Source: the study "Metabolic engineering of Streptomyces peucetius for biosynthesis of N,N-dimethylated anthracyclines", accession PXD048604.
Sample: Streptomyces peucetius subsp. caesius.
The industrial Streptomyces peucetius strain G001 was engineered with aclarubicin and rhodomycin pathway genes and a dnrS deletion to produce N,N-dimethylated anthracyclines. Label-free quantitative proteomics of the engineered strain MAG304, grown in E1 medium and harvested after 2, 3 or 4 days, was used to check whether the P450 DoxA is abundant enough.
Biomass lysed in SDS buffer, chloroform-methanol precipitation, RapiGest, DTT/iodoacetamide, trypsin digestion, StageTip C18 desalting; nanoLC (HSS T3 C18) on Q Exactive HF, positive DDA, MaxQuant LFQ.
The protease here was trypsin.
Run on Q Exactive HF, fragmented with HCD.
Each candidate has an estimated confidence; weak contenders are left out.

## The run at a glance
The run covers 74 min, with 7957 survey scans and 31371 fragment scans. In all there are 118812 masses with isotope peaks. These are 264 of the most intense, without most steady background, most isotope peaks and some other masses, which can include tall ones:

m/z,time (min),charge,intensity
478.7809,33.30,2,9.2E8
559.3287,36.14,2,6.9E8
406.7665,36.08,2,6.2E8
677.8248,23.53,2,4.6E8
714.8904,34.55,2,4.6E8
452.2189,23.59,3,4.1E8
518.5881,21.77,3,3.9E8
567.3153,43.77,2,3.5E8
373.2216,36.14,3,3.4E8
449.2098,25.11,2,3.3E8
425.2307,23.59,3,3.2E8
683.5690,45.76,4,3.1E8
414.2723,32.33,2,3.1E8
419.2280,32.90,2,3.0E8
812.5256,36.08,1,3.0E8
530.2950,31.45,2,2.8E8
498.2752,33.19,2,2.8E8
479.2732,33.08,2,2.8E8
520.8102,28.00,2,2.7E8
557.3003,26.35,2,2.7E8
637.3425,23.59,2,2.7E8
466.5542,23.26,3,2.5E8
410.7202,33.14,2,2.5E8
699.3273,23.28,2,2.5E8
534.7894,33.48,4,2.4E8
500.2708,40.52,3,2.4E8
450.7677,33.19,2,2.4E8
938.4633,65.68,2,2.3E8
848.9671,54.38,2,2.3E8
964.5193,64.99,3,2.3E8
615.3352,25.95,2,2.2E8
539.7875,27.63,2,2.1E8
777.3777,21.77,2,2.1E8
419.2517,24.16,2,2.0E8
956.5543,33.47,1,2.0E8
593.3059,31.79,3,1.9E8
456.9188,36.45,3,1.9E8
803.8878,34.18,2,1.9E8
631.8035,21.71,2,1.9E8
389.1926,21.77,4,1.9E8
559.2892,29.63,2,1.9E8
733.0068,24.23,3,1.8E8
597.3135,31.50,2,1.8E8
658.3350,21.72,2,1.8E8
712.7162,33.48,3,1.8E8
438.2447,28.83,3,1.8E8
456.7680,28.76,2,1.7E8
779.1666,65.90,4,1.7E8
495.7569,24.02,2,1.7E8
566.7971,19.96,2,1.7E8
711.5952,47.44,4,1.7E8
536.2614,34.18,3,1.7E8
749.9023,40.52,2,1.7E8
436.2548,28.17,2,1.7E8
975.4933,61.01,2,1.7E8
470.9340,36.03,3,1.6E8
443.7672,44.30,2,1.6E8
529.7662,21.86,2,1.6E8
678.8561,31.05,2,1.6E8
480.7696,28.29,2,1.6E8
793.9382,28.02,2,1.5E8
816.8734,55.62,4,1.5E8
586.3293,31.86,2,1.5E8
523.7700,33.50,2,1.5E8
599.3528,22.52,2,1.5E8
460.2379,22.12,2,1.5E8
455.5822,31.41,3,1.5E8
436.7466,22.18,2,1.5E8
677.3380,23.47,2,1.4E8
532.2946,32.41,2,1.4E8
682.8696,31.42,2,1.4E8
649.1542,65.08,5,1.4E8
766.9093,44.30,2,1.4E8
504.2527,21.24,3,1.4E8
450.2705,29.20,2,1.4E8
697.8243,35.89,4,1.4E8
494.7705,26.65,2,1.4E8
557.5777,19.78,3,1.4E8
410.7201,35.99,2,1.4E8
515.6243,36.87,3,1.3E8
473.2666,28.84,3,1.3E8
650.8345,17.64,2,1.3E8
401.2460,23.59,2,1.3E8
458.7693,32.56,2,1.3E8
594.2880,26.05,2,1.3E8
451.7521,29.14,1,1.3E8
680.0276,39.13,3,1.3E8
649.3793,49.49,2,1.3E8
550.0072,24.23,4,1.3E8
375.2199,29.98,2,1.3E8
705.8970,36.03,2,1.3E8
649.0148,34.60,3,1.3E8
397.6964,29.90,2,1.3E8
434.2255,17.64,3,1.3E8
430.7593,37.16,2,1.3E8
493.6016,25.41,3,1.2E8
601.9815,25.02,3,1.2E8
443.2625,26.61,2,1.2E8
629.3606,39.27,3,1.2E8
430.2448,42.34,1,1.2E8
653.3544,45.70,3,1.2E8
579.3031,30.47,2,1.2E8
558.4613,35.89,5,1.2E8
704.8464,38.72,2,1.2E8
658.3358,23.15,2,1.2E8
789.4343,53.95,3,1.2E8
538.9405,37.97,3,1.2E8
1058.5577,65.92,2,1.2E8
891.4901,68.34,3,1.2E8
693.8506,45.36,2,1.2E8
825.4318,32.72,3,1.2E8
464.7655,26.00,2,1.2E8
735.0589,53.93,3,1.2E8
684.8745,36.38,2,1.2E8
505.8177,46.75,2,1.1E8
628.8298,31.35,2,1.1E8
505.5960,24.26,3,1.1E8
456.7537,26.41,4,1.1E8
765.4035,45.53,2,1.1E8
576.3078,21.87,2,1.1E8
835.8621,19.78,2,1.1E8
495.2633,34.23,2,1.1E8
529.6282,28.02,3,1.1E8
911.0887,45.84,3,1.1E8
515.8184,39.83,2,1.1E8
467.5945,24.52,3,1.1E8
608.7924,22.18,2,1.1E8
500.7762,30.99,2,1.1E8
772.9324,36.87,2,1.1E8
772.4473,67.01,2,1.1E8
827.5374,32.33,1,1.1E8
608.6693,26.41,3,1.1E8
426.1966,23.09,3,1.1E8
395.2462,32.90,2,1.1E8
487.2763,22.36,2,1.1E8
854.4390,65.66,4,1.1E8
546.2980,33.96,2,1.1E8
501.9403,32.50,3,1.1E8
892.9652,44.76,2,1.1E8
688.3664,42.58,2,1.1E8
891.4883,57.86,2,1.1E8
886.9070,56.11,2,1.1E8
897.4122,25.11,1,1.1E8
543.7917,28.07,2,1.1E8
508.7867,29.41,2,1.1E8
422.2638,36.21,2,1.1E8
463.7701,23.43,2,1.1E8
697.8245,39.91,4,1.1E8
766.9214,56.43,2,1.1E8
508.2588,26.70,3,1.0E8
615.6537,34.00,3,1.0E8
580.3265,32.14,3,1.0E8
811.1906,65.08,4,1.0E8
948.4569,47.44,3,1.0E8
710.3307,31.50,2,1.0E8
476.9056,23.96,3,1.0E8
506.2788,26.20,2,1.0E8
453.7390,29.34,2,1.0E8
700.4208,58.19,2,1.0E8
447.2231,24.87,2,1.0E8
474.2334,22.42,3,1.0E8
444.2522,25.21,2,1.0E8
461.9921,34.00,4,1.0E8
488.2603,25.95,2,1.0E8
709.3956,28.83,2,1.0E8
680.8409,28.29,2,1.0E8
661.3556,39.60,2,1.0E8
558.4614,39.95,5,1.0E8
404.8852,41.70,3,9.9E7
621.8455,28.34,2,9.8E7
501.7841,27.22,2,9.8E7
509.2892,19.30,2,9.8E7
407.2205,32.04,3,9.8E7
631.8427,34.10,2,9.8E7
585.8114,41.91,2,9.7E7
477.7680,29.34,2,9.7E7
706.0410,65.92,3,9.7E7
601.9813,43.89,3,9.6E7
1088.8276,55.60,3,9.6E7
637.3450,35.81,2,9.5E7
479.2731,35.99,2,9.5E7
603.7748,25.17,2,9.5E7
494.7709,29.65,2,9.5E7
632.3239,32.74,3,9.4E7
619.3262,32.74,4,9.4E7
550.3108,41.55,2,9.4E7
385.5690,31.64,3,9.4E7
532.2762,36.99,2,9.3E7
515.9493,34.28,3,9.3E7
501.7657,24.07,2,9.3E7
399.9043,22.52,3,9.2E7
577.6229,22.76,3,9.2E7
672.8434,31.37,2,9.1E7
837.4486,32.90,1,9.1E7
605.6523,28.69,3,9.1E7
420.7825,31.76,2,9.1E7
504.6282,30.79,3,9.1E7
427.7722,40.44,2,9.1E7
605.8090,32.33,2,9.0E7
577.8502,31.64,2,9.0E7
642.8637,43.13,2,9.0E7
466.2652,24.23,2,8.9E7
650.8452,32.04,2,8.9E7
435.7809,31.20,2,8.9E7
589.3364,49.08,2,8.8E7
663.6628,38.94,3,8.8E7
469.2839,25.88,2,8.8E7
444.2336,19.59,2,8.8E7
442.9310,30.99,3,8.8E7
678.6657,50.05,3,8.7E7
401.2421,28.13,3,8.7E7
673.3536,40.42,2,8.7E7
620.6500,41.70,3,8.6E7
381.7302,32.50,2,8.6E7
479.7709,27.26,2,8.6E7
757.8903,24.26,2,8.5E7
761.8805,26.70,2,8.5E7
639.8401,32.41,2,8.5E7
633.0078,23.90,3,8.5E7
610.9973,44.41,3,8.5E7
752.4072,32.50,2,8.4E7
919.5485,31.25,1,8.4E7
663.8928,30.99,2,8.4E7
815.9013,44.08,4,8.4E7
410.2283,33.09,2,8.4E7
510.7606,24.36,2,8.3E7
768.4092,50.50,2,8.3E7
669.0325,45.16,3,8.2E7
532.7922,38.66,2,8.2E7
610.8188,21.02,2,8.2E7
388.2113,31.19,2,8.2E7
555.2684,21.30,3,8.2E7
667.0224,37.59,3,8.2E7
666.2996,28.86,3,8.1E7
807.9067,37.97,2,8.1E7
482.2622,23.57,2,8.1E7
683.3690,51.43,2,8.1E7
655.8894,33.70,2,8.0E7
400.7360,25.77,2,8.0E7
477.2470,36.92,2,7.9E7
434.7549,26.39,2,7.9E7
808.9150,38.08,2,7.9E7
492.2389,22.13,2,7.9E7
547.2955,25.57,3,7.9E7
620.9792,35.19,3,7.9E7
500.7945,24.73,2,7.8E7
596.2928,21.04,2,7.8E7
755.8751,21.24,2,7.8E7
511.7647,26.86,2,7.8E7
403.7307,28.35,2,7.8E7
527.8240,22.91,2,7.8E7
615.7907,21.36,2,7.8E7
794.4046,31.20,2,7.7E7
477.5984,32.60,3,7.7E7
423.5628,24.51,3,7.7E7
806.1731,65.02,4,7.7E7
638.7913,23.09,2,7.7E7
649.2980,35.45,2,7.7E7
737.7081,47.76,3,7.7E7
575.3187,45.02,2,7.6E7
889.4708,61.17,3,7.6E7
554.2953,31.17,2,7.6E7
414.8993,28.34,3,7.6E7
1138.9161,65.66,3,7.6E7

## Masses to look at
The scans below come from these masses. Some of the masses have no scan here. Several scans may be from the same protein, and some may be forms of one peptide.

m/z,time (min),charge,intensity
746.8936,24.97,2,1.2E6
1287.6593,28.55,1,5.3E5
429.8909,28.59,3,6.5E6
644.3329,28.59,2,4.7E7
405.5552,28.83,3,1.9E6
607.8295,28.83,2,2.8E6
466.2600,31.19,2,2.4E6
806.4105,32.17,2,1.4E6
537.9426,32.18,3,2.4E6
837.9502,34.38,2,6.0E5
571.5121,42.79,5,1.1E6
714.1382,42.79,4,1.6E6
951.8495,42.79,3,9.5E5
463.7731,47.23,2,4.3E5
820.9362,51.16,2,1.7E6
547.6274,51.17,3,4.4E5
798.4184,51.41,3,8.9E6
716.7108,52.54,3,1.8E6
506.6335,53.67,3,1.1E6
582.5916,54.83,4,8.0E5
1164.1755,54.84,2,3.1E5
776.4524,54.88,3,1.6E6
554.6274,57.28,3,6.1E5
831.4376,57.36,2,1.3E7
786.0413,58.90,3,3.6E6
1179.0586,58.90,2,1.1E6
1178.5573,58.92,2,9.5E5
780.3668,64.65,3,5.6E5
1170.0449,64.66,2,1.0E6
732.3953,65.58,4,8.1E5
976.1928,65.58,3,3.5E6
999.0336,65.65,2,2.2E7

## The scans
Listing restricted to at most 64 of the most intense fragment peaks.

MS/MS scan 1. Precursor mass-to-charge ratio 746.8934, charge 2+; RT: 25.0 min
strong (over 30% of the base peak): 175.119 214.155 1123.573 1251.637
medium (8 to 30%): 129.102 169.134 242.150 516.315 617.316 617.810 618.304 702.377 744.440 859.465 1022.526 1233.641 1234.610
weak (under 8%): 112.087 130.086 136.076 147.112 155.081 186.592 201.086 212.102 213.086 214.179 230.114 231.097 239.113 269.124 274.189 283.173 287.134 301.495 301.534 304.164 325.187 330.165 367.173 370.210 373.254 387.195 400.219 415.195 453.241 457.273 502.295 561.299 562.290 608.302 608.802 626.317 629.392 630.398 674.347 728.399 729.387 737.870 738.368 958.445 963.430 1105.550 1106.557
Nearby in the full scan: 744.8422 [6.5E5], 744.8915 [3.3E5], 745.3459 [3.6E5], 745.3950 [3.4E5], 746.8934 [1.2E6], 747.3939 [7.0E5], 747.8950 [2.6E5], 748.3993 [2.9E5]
Best candidate: unidentified

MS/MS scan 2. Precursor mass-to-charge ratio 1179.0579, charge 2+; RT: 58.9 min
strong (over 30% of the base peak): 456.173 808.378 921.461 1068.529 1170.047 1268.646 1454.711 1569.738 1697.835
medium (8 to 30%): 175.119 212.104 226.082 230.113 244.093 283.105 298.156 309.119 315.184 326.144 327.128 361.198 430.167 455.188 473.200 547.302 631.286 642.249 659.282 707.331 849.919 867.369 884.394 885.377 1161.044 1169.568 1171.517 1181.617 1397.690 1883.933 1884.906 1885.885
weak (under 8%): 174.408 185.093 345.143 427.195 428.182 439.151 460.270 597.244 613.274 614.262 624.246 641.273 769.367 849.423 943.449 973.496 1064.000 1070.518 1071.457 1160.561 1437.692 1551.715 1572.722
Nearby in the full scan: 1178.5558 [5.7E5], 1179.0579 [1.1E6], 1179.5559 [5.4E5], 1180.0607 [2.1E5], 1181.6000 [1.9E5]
Best candidate: QTNEWKDGESLFLTC[Carbamidomethyl]SVWR selected as M+1
Estimated confidence: very high
Source protein: Single-stranded DNA-binding protein (OGH68_18500, A0ABY6I8T7)
Annotated peaks: {"175.119": "y(1)", "212.104": "b(2)-H2O", "226.082": "int(NE-H2O)", "230.113": "b(2)", "244.093": "int(NE)", "315.184": "int(WK)", "326.144": "b(3)-H2O", "327.128": "b(3)-NH3", "345.143": "int(TNE)", "361.198": "y(2)", "455.188": "b(4)-H2O", "456.173": "b(4)-NH3", "460.270": "y(3)", "473.200": "b(4)", "547.302": "y(4)", "631.286": "a(5)", "641.273": "b(5)-H2O", "642.249": "b(5)-NH3", "659.282": "b(5)", "707.331": "y(5)", "769.367": "b(6)-H2O", "808.378": "y(6)", "849.423": "y(14)²⁺", "849.919": "y(14)²⁺+i", "884.394": "b(7)-H2O", "885.377": "b(7)-NH3", "921.461": "y(7)", "1064.000": "y(17)²⁺", "1068.529": "y(8)", "1170.047": "parent-NH3²⁺", "1181.617": "y(9)", "1268.646": "y(10)", "1397.690": "y(11)", "1437.692": "y(12)-NH3", "1454.711": "y(12)", "1551.715": "y(13)-H2O", "1569.738": "y(13)", "1697.835": "y(14)", "1883.933": "y(15)"}

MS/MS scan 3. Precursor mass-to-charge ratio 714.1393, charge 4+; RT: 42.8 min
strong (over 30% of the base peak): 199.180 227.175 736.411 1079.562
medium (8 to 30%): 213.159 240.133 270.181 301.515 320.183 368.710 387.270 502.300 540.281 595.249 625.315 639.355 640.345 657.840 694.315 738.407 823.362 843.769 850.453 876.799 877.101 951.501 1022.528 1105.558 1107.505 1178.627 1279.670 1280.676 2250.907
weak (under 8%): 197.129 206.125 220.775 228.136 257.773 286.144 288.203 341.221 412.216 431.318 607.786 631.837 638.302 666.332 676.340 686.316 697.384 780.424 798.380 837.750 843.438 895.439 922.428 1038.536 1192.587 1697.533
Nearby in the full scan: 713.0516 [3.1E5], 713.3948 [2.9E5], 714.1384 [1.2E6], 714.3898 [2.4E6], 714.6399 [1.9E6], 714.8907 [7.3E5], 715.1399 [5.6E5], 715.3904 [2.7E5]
Best candidate: LLVGEGDHVEVGQKLTVGATNPHDVLR
Estimated confidence: very high
Annotated peaks: {"199.180": "a(2)", "213.159": "int(LV)", "227.175": "b(2)", "228.136": "int(VGA)", "270.181": "int(LVG)", "288.203": "y(2)", "320.183": "y(5)²⁺", "368.710": "y(6)²⁺", "387.270": "y(3)", "502.300": "y(4)", "540.281": "y(10)²⁺", "631.837": "y(12)-NH3²⁺", "639.355": "y(5)", "640.345": "y(12)²⁺", "736.411": "y(6)", "843.438": "y(24)³⁺", "843.769": "y(24)³⁺+i", "850.453": "y(7)", "951.501": "y(8)", "1022.528": "y(9)", "1079.562": "y(10)", "1178.627": "y(11)", "1279.670": "y(12)", "1280.676": "y(12)+i"}

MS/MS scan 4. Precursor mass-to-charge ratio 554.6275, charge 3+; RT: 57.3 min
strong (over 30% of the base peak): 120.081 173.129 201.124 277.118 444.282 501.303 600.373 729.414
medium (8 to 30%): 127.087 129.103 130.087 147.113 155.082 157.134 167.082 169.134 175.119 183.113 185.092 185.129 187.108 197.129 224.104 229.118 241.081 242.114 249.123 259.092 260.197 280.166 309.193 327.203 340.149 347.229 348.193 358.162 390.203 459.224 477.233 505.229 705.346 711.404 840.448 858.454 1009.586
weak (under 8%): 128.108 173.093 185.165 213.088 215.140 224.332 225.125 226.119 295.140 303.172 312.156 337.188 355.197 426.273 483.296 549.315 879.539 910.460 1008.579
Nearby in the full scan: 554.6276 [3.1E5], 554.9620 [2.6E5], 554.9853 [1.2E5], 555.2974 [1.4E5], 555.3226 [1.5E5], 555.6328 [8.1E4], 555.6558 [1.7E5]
Best candidate: TVFELDVEEVGPSLK
Estimated confidence: very high
Source protein: Single-stranded DNA-binding protein (OGH68_18500, A0ABY6I8T7)
Annotated peaks: {"120.081": "imm. F", "127.087": "int(GP-CO)", "129.103": "y(1)-H2O", "130.087": "y(1)-NH3", "147.113": "y(1)", "155.082": "int(GP)", "167.082": "int(PS-H2O)", "173.129": "a(2)", "183.113": "b(2)-H2O", "185.092": "int(PS)", "201.124": "b(2)", "224.104": "int(GPS-H2O)", "229.118": "int(LD)", "241.081": "int(EE-H2O)", "242.114": "int(GPS)", "249.123": "int(FE-CO)", "259.092": "int(EE)", "260.197": "y(2)", "277.118": "int(FE)", "340.149": "int(ELD-H2O)", "347.229": "y(3)", "348.193": "b(3)", "355.197": "int(GPSL)", "358.162": "int(ELD)", "390.203": "int(FEL)", "426.273": "y(4)-H2O", "444.282": "y(4)", "459.224": "b(4)-H2O", "477.233": "b(4)", "483.296": "y(5)-H2O", "501.303": "y(5)", "505.229": "int(FELD)", "600.373": "y(6)", "705.346": "b(6)", "711.404": "y(7)-H2O", "729.414": "y(7)", "840.448": "y(8)-H2O", "858.454": "y(8)"}

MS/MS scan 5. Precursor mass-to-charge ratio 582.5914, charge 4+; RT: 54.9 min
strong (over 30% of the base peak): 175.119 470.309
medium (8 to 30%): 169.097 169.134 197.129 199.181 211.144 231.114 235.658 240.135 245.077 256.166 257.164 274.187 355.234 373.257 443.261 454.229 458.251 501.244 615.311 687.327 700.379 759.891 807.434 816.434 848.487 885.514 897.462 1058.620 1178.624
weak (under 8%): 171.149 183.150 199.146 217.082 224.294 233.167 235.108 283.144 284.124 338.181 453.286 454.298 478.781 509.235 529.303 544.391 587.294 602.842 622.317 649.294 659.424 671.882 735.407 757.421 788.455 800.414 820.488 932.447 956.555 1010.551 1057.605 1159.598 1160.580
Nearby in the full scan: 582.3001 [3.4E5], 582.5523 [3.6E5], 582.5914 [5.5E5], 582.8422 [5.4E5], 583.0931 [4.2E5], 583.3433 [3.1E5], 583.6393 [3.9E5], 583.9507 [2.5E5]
Best candidate: GVVVVNPANKVHGAMASLLPVVR
Estimated confidence: high
Source protein: Alpha/beta fold hydrolase (OGH68_09305, A0ABY6I3V8)
Annotated peaks: {"175.119": "y(1)", "235.658": "y(4)²⁺", "256.166": "b(3)", "257.164": "y(2)-NH3", "274.187": "y(2)", "355.234": "b(4)", "373.257": "y(3)", "453.286": "y(4)-NH3", "454.298": "b(5)", "470.309": "y(4)", "671.882": "b(14)²⁺", "807.434": "b(17)-H2O²⁺", "816.434": "b(17)²⁺"}

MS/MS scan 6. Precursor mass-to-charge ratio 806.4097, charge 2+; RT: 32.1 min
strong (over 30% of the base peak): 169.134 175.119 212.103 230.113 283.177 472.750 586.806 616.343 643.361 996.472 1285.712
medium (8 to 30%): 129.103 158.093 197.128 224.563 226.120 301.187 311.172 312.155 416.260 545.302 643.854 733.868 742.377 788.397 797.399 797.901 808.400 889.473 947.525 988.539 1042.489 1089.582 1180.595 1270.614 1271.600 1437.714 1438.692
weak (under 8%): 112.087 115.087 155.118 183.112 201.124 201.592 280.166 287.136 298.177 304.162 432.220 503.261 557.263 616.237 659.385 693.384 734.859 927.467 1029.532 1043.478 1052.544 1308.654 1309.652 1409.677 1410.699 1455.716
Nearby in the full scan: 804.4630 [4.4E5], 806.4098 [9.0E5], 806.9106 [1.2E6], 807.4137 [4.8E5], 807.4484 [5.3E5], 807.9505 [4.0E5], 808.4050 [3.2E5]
Best candidate: GAPVDLDRGDLAQER
Estimated confidence: very high
Source protein: ROK family protein (OGH68_23705, A0ABY6IE00)
Annotated peaks: {"112.087": "imm. R-NH3", "158.093": "y(1)-NH3", "169.134": "int(PV-CO)", "175.119": "y(1)", "197.128": "int(PV)", "226.120": "b(3)", "287.136": "y(2)-NH3", "304.162": "y(2)", "312.155": "int(PVD)", "432.220": "y(3)", "472.750": "y(8)²⁺", "503.261": "y(4)", "586.806": "y(10)²⁺", "616.343": "y(5)", "733.868": "y(13)-NH3²⁺", "742.377": "y(13)²⁺", "788.397": "y(7)", "797.399": "parent-H2O²⁺", "797.901": "parent-NH3²⁺", "927.467": "y(8)-NH3", "996.472": "b(10)", "1042.489": "y(9)-NH3", "1180.595": "b(12)", "1270.614": "y(11)-NH3", "1308.654": "b(13)", "1309.652": "b(13)+i", "1437.714": "b(14)"}

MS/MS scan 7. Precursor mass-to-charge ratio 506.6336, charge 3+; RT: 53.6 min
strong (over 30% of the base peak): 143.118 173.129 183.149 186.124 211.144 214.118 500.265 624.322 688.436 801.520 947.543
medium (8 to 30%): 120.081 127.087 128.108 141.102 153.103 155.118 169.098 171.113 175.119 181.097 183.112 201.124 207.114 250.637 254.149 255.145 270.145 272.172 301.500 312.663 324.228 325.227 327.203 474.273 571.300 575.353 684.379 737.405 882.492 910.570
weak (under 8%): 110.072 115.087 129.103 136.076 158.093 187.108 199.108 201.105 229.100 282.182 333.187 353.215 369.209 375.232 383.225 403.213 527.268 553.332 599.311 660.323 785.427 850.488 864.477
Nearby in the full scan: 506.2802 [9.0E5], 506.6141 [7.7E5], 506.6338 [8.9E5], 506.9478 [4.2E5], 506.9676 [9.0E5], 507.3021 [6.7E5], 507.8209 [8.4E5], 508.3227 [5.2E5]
Best candidate: GLTVSLPLLPGHGTR
Estimated confidence: very high
Source protein: Alpha/beta fold hydrolase (OGH68_09305, A0ABY6I3V8)
Annotated peaks: {"110.072": "imm. H", "143.118": "a(2)", "153.103": "b(2)-H2O", "158.093": "y(1)-NH3", "171.113": "b(2)", "175.119": "y(1)", "254.149": "b(3)-H2O", "312.663": "y(6)²⁺", "324.228": "int(LPL)", "333.187": "y(3)", "353.215": "b(4)-H2O", "369.209": "y(7)²⁺", "474.273": "y(9)²⁺", "527.268": "y(5)", "553.332": "b(6)-H2O", "624.322": "y(6)", "737.405": "y(7)", "850.488": "y(8)", "947.543": "y(9)"}

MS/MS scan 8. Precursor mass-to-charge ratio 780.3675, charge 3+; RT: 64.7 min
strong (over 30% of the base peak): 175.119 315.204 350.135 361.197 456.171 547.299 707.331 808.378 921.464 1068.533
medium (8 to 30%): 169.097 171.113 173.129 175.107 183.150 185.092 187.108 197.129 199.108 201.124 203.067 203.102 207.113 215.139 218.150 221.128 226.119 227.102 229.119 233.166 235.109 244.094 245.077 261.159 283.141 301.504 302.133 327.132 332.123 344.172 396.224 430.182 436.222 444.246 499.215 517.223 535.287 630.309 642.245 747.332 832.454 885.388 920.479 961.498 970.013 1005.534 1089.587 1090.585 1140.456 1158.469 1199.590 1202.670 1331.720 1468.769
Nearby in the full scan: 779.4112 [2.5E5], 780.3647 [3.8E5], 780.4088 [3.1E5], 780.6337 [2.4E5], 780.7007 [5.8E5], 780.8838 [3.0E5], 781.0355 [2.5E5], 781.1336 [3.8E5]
Best candidate: [Gln->pyro-Glu]-QTNEWKDGESLFLTC[Carbamidomethyl]SVWR
Estimated confidence: very high
Source protein: Single-stranded DNA-binding protein (OGH68_18500, A0ABY6I8T7)
Annotated peaks: {"175.119": "y(1)", "185.092": "a(2)", "327.132": "b(3)", "344.172": "y(2)-NH3", "361.197": "y(2)", "456.171": "b(4)", "547.299": "y(4)", "642.245": "b(5)", "707.331": "y(5)", "808.378": "y(6)", "921.464": "y(7)", "1068.533": "y(8)", "1140.456": "b(10)-H2O", "1158.469": "b(10)"}
Further peaks fit a co-eluting peptide: TTFSDVAGSDEAVEELHEIKEFLQEPAK (4+), giving b(2) 203.102, y(2) 218.150, y(3) 315.204, y(4) 444.246, y(7) 832.454, y(8) 961.498, y(11) 1331.720

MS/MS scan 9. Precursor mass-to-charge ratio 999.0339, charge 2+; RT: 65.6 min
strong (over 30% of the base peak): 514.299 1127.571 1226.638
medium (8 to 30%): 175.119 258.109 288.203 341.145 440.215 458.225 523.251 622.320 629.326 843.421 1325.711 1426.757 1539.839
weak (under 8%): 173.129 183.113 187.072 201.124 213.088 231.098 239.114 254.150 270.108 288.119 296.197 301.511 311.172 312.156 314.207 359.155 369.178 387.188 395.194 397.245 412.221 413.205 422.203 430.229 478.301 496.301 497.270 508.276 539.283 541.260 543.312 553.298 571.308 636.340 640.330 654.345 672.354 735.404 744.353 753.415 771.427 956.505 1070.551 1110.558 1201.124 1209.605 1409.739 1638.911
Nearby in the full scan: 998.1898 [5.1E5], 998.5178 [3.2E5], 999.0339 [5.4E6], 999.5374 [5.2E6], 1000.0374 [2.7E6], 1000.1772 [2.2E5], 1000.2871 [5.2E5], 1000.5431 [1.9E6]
Best candidate: AGETVITVVGNLVDDPELR
Estimated confidence: very high
Source protein: Single-stranded DNA-binding protein (OGH68_18500, A0ABY6I8T7)
Annotated peaks: {"173.129": "int(TV-CO)", "175.119": "y(1)", "183.113": "int(TV-H2O)", "187.072": "int(GE)", "201.124": "int(TV)", "213.088": "int(DP)", "231.098": "int(ET)", "258.109": "b(3)", "270.108": "int(GET-H2O)", "288.119": "int(GET)", "288.203": "y(2)", "296.197": "int(TVI-H2O)", "314.207": "int(TVI)", "341.145": "b(4)-H2O", "359.155": "b(4)", "387.188": "int(GETV)", "430.229": "a(5)", "440.215": "b(5)-H2O", "458.225": "b(5)", "497.270": "y(4)-NH3", "514.299": "y(4)", "543.312": "a(6)", "553.298": "b(6)-H2O", "571.308": "b(6)", "629.326": "y(5)", "654.345": "b(7)-H2O", "672.354": "b(7)", "744.353": "y(6)", "753.415": "b(8)-H2O", "771.427": "b(8)", "843.421": "y(7)", "956.505": "y(8)", "1070.551": "y(9)", "1127.571": "y(10)", "1209.605": "y(11)-NH3", "1226.638": "y(11)", "1325.711": "y(12)", "1409.739": "y(13)-NH3", "1426.757": "y(13)", "1539.839": "y(14)", "1638.911": "y(15)"}

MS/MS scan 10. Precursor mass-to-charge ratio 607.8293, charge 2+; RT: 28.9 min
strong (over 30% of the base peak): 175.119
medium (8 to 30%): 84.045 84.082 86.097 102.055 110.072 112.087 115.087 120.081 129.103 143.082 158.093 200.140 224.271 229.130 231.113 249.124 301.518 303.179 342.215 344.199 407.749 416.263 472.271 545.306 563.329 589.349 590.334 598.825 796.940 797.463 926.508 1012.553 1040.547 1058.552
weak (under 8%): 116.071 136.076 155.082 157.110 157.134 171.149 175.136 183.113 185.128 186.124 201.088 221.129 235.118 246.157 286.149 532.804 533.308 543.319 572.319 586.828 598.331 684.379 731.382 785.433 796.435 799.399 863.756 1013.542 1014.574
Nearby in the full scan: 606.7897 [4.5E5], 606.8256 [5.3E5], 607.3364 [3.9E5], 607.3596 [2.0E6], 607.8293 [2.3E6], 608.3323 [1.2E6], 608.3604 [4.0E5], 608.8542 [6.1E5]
Best candidate: AAEELRELGAR
Estimated confidence: very high
Annotated peaks: {"84.045": "imm. E-H2O", "86.097": "imm. L/I", "102.055": "imm. E", "112.087": "imm. R-NH3", "115.087": "a(2)", "143.082": "b(2)", "157.110": "y(1)-H2O", "158.093": "y(1)-NH3", "175.119": "y(1)", "201.088": "int(AE)", "229.130": "y(2)-NH3", "246.157": "y(2)", "286.149": "y(3)-NH3", "303.179": "y(3)", "407.749": "y(7)²⁺", "416.263": "y(4)", "472.271": "y(8)²⁺", "545.306": "y(5)", "572.319": "y(10)²⁺", "598.825": "parent-H2O²⁺", "684.379": "y(6)-NH3", "797.463": "y(7)-NH3", "799.399": "b(7)", "926.508": "y(8)-NH3", "1040.547": "b(10)"}

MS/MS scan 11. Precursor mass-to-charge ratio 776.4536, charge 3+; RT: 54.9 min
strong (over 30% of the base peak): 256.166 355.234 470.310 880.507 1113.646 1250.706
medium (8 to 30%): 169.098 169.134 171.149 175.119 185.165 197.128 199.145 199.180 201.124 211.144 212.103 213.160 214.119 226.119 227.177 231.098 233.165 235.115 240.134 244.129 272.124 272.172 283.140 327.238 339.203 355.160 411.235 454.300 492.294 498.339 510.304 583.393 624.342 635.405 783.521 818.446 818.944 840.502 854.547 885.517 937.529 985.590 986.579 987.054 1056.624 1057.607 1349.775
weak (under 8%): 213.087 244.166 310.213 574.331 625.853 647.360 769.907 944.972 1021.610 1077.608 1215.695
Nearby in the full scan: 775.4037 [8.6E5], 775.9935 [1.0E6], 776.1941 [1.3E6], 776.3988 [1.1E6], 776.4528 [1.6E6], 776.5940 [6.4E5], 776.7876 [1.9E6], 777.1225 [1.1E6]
The same neutral mass as scan 5, at another charge and at about the same time. Shared peaks include that scan's b(3), b(4), b(5), y(1) and y(4).
Best candidate: GVVVVNPANKVHGAMASLLPVVR
Estimated confidence: very high
Source protein: Alpha/beta fold hydrolase (OGH68_09305, A0ABY6I3V8)
Annotated peaks: {"169.098": "int(PA)", "169.134": "int(PV-CO)", "171.149": "int(VV-CO)", "175.119": "y(1)", "197.128": "int(PV)", "199.145": "int(VV)", "199.180": "int(LL-CO)", "201.124": "int(SL)", "211.144": "int(LP)", "212.103": "int(NP)", "214.119": "int(VN)", "227.177": "int(LL)", "256.166": "b(3)", "283.140": "int(NPA)", "310.213": "int(LPV)", "327.238": "a(4)", "355.234": "b(4)", "411.235": "int(PANK)", "454.300": "b(5)", "470.310": "y(4)", "510.304": "int(PANKV)", "583.393": "y(5)", "625.853": "y(12)²⁺", "647.360": "int(PANKVH)", "854.547": "y(8)", "880.507": "y(17)²⁺", "937.529": "y(18)²⁺", "985.590": "y(9)", "987.054": "y(19)²⁺", "1056.624": "y(10)", "1077.608": "y(21)-NH3²⁺", "1113.646": "y(11)", "1250.706": "y(12)", "1349.775": "y(13)"}

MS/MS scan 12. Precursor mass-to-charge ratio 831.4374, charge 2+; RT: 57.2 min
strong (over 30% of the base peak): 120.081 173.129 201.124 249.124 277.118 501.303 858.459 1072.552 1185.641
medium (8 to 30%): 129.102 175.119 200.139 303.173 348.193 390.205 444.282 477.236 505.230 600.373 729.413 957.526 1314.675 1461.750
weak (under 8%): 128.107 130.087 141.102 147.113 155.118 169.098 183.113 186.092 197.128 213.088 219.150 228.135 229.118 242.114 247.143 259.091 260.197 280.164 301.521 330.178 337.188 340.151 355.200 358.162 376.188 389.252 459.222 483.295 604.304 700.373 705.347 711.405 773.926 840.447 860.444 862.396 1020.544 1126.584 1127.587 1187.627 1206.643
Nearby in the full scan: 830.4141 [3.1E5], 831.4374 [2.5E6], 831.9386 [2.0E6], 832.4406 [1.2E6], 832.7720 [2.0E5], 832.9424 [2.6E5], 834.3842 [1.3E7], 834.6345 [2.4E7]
The same neutral mass as scan 4, at another charge and at about the same time. The peaks in common include scan 4's b(6), y(1), y(2), y(4), y(5), y(6), y(7) and y(8).
Best candidate: TVFELDVEEVGPSLK
Estimated confidence: very high
Source protein: Single-stranded DNA-binding protein (OGH68_18500, A0ABY6I8T7)
Annotated peaks: {"120.081": "imm. F", "129.102": "y(1)-H2O", "130.087": "y(1)-NH3", "147.113": "y(1)", "173.129": "a(2)", "183.113": "b(2)-H2O", "201.124": "b(2)", "219.150": "int(VF-CO)", "229.118": "int(LD)", "242.114": "int(GPS)", "247.143": "int(VF)", "249.124": "int(FE-CO)", "259.091": "int(EE)", "260.197": "y(2)", "277.118": "int(FE)", "330.178": "b(3)-H2O", "340.151": "int(ELD-H2O)", "348.193": "b(3)", "355.200": "int(GPSL)", "358.162": "int(ELD)", "376.188": "int(VFE)", "390.205": "int(FEL)", "444.282": "y(4)", "459.222": "b(4)-H2O", "477.236": "b(4)", "483.295": "y(5)-H2O", "501.303": "y(5)", "505.230": "int(FELD)", "600.373": "y(6)", "705.347": "b(6)", "711.405": "y(7)-H2O", "729.413": "y(7)", "840.447": "y(8)-H2O", "858.459": "y(8)", "957.526": "y(9)", "1072.552": "y(10)", "1185.641": "y(11)", "1314.675": "y(12)", "1461.750": "y(13)"}

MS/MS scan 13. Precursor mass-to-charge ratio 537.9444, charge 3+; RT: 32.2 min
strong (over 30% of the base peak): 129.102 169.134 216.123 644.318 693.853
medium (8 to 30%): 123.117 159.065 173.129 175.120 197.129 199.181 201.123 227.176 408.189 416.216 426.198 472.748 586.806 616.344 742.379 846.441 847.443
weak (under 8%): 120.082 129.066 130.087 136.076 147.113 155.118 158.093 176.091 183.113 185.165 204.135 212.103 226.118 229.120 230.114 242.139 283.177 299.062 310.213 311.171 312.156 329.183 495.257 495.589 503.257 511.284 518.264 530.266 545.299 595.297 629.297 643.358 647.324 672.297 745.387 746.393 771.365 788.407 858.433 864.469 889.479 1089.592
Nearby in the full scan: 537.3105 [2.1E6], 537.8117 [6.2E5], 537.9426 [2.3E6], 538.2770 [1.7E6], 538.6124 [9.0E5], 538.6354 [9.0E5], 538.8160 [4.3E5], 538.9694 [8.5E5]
Same neutral mass as scan 6, in a different charge state and at about the same time. Shared peaks include that scan's b(3), y(1), y(4), y(5), y(8)²⁺, y(10)²⁺ and y(13)²⁺.
Best candidate: GAPVDLDRGDLAQER
Estimated confidence: very high
Source protein: ROK family protein (OGH68_23705, A0ABY6IE00)
Annotated peaks: {"129.066": "b(2)", "158.093": "y(1)-NH3", "175.120": "y(1)", "226.118": "b(3)", "312.156": "int(PVD)", "472.748": "y(8)²⁺", "495.257": "y(13)³⁺", "495.589": "y(13)³⁺+i", "503.257": "y(4)", "530.266": "y(9)²⁺", "586.806": "y(10)²⁺", "616.344": "y(5)", "644.318": "y(11)²⁺", "693.853": "y(12)²⁺", "742.379": "y(13)²⁺", "771.365": "y(7)-NH3"}
Further peaks fit a co-eluting peptide: AGTVPVTVTEKDGALR (3+), giving b(3) 230.114, b(4) 329.183, y(8) 889.479, y(10) 1089.592

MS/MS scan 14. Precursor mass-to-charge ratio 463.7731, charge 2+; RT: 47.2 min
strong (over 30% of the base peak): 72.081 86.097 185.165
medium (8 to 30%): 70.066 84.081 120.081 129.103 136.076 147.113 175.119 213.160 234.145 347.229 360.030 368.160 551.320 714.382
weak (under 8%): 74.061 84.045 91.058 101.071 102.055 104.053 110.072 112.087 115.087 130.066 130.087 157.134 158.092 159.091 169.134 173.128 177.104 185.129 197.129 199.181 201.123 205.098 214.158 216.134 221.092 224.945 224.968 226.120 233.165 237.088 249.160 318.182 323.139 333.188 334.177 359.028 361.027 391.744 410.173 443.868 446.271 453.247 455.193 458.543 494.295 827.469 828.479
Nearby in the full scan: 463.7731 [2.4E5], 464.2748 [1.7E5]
Best candidate: VLYGFLSK
Estimated confidence: very high
Source protein: Aspartate aminotransferase family protein (OGH68_26695, A0ABY6ICH2)
Annotated peaks: {"72.081": "imm. V", "84.081": "imm. K-NH3", "86.097": "imm. L/I", "120.081": "imm. F", "129.103": "y(1)-H2O", "130.087": "y(1)-NH3", "136.076": "imm. Y", "147.113": "y(1)", "173.128": "int(LS-CO)", "177.104": "int(GF-CO)", "185.165": "a(2)", "201.123": "int(LS)", "205.098": "int(GF)", "213.160": "b(2)", "216.134": "y(2)-H2O", "221.092": "int(YG)", "234.145": "y(2)", "318.182": "int(GFL)", "334.177": "int(LYG)", "347.229": "y(3)", "368.160": "int(YGF)", "494.295": "y(4)", "551.320": "y(5)", "714.382": "y(6)", "827.469": "y(7)"}

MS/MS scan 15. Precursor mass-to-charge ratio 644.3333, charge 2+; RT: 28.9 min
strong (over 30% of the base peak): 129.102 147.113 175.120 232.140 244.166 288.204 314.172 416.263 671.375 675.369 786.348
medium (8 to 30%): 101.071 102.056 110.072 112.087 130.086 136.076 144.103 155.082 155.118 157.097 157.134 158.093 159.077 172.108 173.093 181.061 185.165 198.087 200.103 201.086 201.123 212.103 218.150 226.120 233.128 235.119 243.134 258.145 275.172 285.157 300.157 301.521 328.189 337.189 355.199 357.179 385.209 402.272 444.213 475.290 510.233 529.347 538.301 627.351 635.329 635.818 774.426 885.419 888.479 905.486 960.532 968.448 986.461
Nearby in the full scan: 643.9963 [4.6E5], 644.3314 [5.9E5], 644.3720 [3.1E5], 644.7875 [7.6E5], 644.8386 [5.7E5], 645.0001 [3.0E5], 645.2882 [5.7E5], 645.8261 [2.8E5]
Best candidate: QAAENVAESLQK
Estimated confidence: very high
Source protein: Single-stranded DNA-binding protein (OGH68_18500, A0ABY6I8T7)
Annotated peaks: {"101.071": "a(1)", "102.056": "imm. E", "129.102": "y(1)-H2O", "130.086": "y(1)-NH3", "147.113": "y(1)", "172.108": "a(2)", "200.103": "b(2)", "258.145": "y(2)-NH3", "275.172": "y(2)", "475.290": "y(4)", "635.329": "parent-H2O²⁺", "635.818": "parent-NH3²⁺", "675.369": "y(6)", "774.426": "y(7)", "888.479": "y(8)"}

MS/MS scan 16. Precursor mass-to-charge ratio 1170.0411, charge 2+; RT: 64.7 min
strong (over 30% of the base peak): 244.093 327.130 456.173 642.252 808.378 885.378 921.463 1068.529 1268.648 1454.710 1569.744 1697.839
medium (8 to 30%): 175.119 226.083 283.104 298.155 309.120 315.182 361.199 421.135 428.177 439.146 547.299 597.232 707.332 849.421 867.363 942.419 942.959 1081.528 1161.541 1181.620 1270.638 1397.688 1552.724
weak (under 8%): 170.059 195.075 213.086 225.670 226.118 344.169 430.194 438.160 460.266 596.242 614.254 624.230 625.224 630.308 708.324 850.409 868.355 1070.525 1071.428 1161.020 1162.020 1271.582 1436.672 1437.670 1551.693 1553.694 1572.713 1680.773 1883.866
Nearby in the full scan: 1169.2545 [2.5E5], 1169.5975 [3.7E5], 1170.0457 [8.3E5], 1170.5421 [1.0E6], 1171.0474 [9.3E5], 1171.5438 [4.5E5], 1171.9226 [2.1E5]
The same neutral mass as scan 8, in a different charge state and at about the same time. Shared peaks include that scan's b(5), y(1), y(2), y(4), y(5), y(6), y(7) and y(8).
Best candidate: [Gln->pyro-Glu]-QTNEWKDGESLFLTC[Carbamidomethyl]SVWR
Estimated confidence: very high
Source protein: Single-stranded DNA-binding protein (OGH68_18500, A0ABY6I8T7)
Annotated peaks: {"175.119": "y(1)", "195.075": "b(2)-H2O", "213.086": "b(2)", "226.083": "int(NE-H2O)", "244.093": "int(NE)", "309.120": "b(3)-H2O", "315.182": "int(WK)", "327.130": "b(3)", "344.169": "y(2)-NH3", "361.199": "y(2)", "428.177": "a(4)", "430.194": "int(KDGE)", "438.160": "b(4)-H2O", "439.146": "b(4)-NH3", "456.173": "b(4)", "460.266": "y(3)", "547.299": "y(4)", "614.254": "a(5)", "625.224": "b(5)-NH3", "642.252": "b(5)", "707.332": "y(5)", "808.378": "y(6)", "849.421": "y(14)²⁺", "867.363": "b(7)-H2O", "868.355": "b(7)-NH3", "885.378": "b(7)", "921.463": "y(7)", "1068.529": "y(8)", "1161.541": "parent-NH3²⁺", "1181.620": "y(9)", "1268.648": "y(10)", "1397.688": "y(11)", "1454.710": "y(12)", "1552.724": "y(13)-NH3", "1569.744": "y(13)", "1697.839": "y(14)"}

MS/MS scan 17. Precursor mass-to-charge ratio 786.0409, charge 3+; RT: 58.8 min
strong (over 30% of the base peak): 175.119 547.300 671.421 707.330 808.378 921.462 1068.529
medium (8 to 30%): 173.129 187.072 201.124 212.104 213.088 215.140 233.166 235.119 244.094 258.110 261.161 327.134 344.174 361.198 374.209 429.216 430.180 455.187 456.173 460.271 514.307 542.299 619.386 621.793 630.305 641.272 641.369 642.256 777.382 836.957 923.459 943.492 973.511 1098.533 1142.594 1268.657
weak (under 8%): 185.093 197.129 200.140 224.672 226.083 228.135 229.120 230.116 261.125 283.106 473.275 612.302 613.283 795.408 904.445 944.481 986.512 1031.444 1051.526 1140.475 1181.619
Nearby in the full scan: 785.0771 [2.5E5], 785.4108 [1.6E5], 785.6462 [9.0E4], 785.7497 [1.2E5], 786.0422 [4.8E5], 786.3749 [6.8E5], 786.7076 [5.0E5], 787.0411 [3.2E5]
Relative to scan 8, this peptide measures about 17.02 Da heavier. The peaks in common include that scan's y(1), y(2), y(4), y(5), y(6), y(7) and y(8).
Best candidate: QTNEWKDGESLFLTC[Carbamidomethyl]SVWR
Estimated confidence: very high
Source protein: Single-stranded DNA-binding protein (OGH68_18500, A0ABY6I8T7)
Annotated peaks: {"173.129": "int(SL-CO)", "175.119": "y(1)", "187.072": "int(GE)", "197.129": "int(LT-H2O)", "201.124": "int(SL)", "212.104": "b(2)-H2O", "213.088": "b(2)-NH3", "215.140": "int(LT)", "226.083": "int(NE-H2O)", "230.116": "b(2)", "233.166": "int(LF-CO)", "244.094": "int(NE)", "261.161": "int(LF)", "327.134": "b(3)-NH3", "344.174": "y(2)-NH3", "361.198": "y(2)", "455.187": "b(4)-H2O", "456.173": "b(4)-NH3", "460.271": "y(3)", "547.300": "y(4)", "641.272": "b(5)-H2O", "642.256": "b(5)-NH3", "707.330": "y(5)", "808.378": "y(6)", "904.445": "y(7)-NH3", "921.462": "y(7)", "1068.529": "y(8)", "1181.619": "y(9)", "1268.657": "y(10)"}

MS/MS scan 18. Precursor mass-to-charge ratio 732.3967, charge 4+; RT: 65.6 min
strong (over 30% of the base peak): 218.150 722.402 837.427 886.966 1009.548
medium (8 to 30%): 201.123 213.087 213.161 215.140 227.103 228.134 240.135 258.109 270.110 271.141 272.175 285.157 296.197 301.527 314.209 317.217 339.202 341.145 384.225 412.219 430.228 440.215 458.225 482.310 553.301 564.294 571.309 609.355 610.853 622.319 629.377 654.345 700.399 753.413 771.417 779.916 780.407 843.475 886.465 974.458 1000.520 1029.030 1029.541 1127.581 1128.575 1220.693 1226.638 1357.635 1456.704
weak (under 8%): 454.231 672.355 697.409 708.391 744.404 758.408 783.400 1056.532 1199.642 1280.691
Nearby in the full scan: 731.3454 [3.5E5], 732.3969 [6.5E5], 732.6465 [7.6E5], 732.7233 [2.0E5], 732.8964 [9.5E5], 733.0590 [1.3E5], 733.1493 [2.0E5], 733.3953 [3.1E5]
Compared with scan 9, this peptide measures about 929.50 Da heavier. Recurring here: scan 9's b(3), b(5), b(6), b(7) and b(8).
Best candidate: AGETVITVVGNLVDDPELRFTPSGAAVAK
Estimated confidence: very high
Source protein: Single-stranded DNA-binding protein (OGH68_18500, A0ABY6I8T7)
Annotated peaks: {"201.123": "y(2)-NH3", "213.087": "int(DP)", "213.161": "int(VI)", "215.140": "int(IT)", "218.150": "y(2)", "227.103": "int(PE)", "228.134": "int(NL)", "258.109": "b(3)", "271.141": "int(VGN)", "285.157": "int(GNL)", "296.197": "int(TVI-H2O)", "314.209": "int(TVI)", "317.217": "y(3)", "341.145": "b(4)-H2O", "384.225": "int(VGNL)", "430.228": "a(5)", "440.215": "b(5)-H2O", "458.225": "b(5)", "553.301": "b(6)-H2O", "571.309": "b(6)", "609.355": "y(12)²⁺", "654.345": "b(7)-H2O", "672.355": "b(7)", "700.399": "y(8)", "722.402": "y(14)²⁺", "744.404": "int(PELRFT)", "753.413": "b(8)-H2O", "771.417": "b(8)", "779.916": "y(15)²⁺", "837.427": "y(16)²⁺", "886.966": "y(17)²⁺", "1000.520": "y(19)²⁺", "1029.030": "y(20)²⁺", "1029.541": "y(20)²⁺+i"}

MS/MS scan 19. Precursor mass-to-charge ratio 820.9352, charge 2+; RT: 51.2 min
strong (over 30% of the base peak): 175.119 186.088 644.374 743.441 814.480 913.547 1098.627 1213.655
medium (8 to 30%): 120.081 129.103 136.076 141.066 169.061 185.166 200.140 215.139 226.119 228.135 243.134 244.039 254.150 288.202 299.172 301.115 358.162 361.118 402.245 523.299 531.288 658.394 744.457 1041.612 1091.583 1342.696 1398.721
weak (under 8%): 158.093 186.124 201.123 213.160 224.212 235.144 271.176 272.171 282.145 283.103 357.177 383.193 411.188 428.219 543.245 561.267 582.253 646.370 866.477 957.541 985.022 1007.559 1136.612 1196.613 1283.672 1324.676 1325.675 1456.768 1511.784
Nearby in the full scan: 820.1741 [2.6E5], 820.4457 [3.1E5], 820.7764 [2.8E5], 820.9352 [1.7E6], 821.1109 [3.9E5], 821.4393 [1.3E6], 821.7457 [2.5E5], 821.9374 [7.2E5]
Best candidate: ANLEDGQVAVLENLR
Estimated confidence: very high
Annotated peaks: {"158.093": "a(2)", "169.061": "b(2)-NH3", "175.119": "y(1)", "185.166": "int(VL-CO)", "186.088": "b(2)", "200.140": "int(NL-CO)", "213.160": "int(VL)", "215.139": "int(LE-CO)", "228.135": "int(NL)", "243.134": "int(LE)", "271.176": "a(3)", "282.145": "b(3)-NH3", "288.202": "y(2)", "299.172": "b(3)", "301.115": "int(DGQ)", "357.177": "int(NLE)", "358.162": "int(LED)", "402.245": "y(3)", "411.188": "b(4)-NH3", "428.219": "b(4)", "531.288": "y(4)", "543.245": "b(5)", "582.253": "b(6)-H2O", "644.374": "y(5)", "743.441": "y(6)", "814.480": "y(7)", "913.547": "y(8)", "1041.612": "y(9)", "1098.627": "y(10)", "1213.655": "y(11)", "1324.676": "y(12)-H2O", "1325.675": "y(12)-NH3", "1342.696": "y(12)"}

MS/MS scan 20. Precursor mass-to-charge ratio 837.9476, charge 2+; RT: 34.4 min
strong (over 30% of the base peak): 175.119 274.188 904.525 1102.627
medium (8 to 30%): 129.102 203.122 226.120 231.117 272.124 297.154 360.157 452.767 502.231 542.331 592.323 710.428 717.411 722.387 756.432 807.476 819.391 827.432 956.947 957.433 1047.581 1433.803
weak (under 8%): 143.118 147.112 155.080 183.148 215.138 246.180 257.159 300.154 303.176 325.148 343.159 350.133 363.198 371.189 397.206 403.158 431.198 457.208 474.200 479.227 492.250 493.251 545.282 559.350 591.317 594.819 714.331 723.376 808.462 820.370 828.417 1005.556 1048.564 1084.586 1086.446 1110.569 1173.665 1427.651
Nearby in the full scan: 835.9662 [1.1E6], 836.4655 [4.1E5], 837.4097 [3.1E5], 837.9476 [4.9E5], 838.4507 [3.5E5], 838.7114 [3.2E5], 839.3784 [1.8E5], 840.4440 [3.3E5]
Best candidate: MVEAAAPTPPPAPAGAVK
Estimated confidence: very high
Annotated peaks: {"129.102": "y(1)-H2O", "147.112": "y(1)", "203.122": "a(2)", "226.120": "int(PAG)", "231.117": "b(2)", "246.180": "y(2)", "272.124": "int(EAA)", "297.154": "int(APAG)", "300.154": "int(VEA)", "343.159": "int(EAAA)", "360.157": "b(3)", "431.198": "b(4)", "452.767": "y(10)²⁺", "502.231": "b(5)", "542.331": "y(6)", "710.428": "y(8)", "807.476": "y(9)", "904.525": "y(10)", "1005.556": "y(11)", "1102.627": "y(12)", "1173.665": "y(13)"}

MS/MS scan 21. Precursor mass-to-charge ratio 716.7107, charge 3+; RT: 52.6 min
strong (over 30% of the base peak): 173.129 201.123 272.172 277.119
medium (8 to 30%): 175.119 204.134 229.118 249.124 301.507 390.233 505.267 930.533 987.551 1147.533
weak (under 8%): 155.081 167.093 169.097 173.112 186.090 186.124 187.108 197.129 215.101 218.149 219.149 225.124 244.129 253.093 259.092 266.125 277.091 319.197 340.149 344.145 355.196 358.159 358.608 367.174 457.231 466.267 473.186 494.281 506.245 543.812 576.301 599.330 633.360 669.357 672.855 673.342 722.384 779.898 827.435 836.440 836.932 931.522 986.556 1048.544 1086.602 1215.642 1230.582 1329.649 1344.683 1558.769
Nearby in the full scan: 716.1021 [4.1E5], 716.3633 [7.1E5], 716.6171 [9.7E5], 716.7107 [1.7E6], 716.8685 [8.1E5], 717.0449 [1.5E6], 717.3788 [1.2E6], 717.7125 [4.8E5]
Relative to scan 4, this peptide measures about 486.25 Da heavier. Shared peaks include scan 4's b(2). Shifted by that mass: that scan's y(1) to 633.360 (y(6) here), y(4) to 930.533 (y(9) here), y(5) to 987.551 (y(10) here), y(6) to 1086.602 (y(11) here), y(7) to 1215.642 (y(12) here).
Best candidate: TVFELDVEEVGPSLKN[Deamidated]ATAK
Estimated confidence: very high
Source protein: Single-stranded DNA-binding protein (OGH68_18500, A0ABY6I8T7)
Annotated peaks: {"155.081": "int(GP)", "173.129": "a(2)", "187.108": "y(4)-NH3²⁺", "201.123": "b(2)", "215.101": "int(DV)", "218.149": "y(2)", "229.118": "int(LD)", "244.129": "y(5)-H2O²⁺", "249.124": "int(FE-CO)", "259.092": "int(EE)", "277.119": "int(FE)", "319.197": "y(3)", "340.149": "int(ELD-H2O)", "344.145": "int(DVE)", "355.196": "int(GPSL)", "358.159": "int(ELD)", "390.233": "y(4)", "457.231": "int(ELDV)", "473.186": "int(DVEE)", "494.281": "y(10)²⁺", "505.267": "y(5)", "543.812": "y(11)²⁺", "599.330": "y(12)-H2O²⁺", "633.360": "y(6)", "672.855": "y(13)²⁺", "722.384": "y(14)²⁺", "779.898": "y(15)²⁺", "827.435": "y(16)-H2O²⁺", "836.440": "y(16)²⁺", "930.533": "y(9)", "987.551": "y(10)", "1086.602": "y(11)", "1215.642": "y(12)", "1344.683": "y(13)", "1558.769": "y(15)"}

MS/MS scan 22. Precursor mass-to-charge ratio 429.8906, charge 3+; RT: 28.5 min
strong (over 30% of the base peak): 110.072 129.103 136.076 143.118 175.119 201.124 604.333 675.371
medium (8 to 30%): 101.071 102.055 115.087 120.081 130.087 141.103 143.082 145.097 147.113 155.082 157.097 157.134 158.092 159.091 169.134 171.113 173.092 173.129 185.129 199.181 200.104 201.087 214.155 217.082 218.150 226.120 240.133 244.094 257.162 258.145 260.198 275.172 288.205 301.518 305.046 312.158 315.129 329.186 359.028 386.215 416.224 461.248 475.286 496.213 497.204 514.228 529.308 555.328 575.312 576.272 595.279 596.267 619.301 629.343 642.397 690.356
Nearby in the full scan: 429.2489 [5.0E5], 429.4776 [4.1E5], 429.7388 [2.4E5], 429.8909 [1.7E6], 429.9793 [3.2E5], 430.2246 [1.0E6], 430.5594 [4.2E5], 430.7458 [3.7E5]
The same neutral mass as scan 15, in a different charge state and at about the same time. Recurring here: that scan's b(2), y(1), y(2), y(4) and y(6).
Best candidate: QAAENVAESLQK
Estimated confidence: very high
Source protein: Single-stranded DNA-binding protein (OGH68_18500, A0ABY6I8T7)
Annotated peaks: {"101.071": "a(1)", "102.055": "imm. E", "129.103": "y(1)-H2O", "130.087": "y(1)-NH3", "147.113": "y(1)", "200.104": "b(2)", "257.162": "y(2)-H2O", "258.145": "y(2)-NH3", "275.172": "y(2)", "315.129": "int(AEN)", "329.186": "y(6)-H2O²⁺", "475.286": "y(4)", "496.213": "b(5)-H2O", "497.204": "b(5)-NH3", "514.228": "b(5)", "596.267": "b(6)-NH3", "604.333": "y(5)", "675.371": "y(6)"}

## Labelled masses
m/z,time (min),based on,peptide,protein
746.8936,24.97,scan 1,not assigned,-
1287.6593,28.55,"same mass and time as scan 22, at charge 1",QAAENVAESLQK,Single-stranded DNA-binding protein (A0ABY6I8T7)
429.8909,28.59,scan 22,QAAENVAESLQK,Single-stranded DNA-binding protein (A0ABY6I8T7)
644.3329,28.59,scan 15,QAAENVAESLQK,Single-stranded DNA-binding protein (A0ABY6I8T7)
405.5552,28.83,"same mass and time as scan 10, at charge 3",AAEELRELGAR,-
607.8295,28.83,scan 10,AAEELRELGAR,-
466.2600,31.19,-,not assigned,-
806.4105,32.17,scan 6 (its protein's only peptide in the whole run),GAPVDLDRGDLAQER,ROK family protein (A0ABY6IE00) (rests on one peptide)
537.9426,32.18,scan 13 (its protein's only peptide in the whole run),GAPVDLDRGDLAQER,ROK family protein (A0ABY6IE00) (rests on one peptide)
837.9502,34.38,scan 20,MVEAAAPTPPPAPAGAVK,-
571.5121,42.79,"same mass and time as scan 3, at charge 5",LLVGEGDHVEVGQKLTVGATNPHDVLR,-
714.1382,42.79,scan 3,LLVGEGDHVEVGQKLTVGATNPHDVLR,-
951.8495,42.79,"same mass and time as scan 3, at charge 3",LLVGEGDHVEVGQKLTVGATNPHDVLR,-
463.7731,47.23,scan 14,VLYGFLSK,Aspartate aminotransferase family protein (A0ABY6ICH2)
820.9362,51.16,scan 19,ANLEDGQVAVLENLR,-
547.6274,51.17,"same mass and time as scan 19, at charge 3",ANLEDGQVAVLENLR,-
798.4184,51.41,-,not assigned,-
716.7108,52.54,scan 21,TVFELDVEEVGPSLKN[Deamidated]ATAK,Single-stranded DNA-binding protein (A0ABY6I8T7)
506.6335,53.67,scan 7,GLTVSLPLLPGHGTR,Alpha/beta fold hydrolase (A0ABY6I3V8)
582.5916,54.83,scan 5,GVVVVNPANKVHGAMASLLPVVR,Alpha/beta fold hydrolase (A0ABY6I3V8)
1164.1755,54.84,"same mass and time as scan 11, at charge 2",GVVVVNPANKVHGAMASLLPVVR,Alpha/beta fold hydrolase (A0ABY6I3V8)
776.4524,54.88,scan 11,GVVVVNPANKVHGAMASLLPVVR,Alpha/beta fold hydrolase (A0ABY6I3V8)
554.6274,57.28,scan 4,TVFELDVEEVGPSLK,Single-stranded DNA-binding protein (A0ABY6I8T7)
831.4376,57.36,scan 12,TVFELDVEEVGPSLK,Single-stranded DNA-binding protein (A0ABY6I8T7)
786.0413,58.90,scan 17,QTNEWKDGESLFLTC[Carbamidomethyl]SVWR,Single-stranded DNA-binding protein (A0ABY6I8T7)
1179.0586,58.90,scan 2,QTNEWKDGESLFLTC[Carbamidomethyl]SVWR selected as M+1,Single-stranded DNA-binding protein (A0ABY6I8T7)
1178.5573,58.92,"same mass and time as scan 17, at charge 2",QTNEWKDGESLFLTC[Carbamidomethyl]SVWR,Single-stranded DNA-binding protein (A0ABY6I8T7)
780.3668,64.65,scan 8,[Gln->pyro-Glu]-QTNEWKDGESLFLTC[Carbamidomethyl]SVWR,Single-stranded DNA-binding protein (A0ABY6I8T7)
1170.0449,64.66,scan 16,[Gln->pyro-Glu]-QTNEWKDGESLFLTC[Carbamidomethyl]SVWR,Single-stranded DNA-binding protein (A0ABY6I8T7)
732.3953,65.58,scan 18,AGETVITVVGNLVDDPELRFTPSGAAVAK,Single-stranded DNA-binding protein (A0ABY6I8T7)
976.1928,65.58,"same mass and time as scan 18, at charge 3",AGETVITVVGNLVDDPELRFTPSGAAVAK,Single-stranded DNA-binding protein (A0ABY6I8T7)
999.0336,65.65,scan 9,AGETVITVVGNLVDDPELR,Single-stranded DNA-binding protein (A0ABY6I8T7)

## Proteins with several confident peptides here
- Scans 2, 4, 8, 9, 12, 15, 16, 17, 18, 21 and 22: 6 peptides of Single-stranded DNA-binding protein (OGH68_18500, A0ABY6I8T7). These scans cover residues 2-30, 43-73 and 97-116 of its 193 residues.
- Scans 5, 7 and 11: 2 peptides of Alpha/beta fold hydrolase (OGH68_09305, A0ABY6I3V8). These scans cover residues 43-57 and 112-134 of its 268 residues.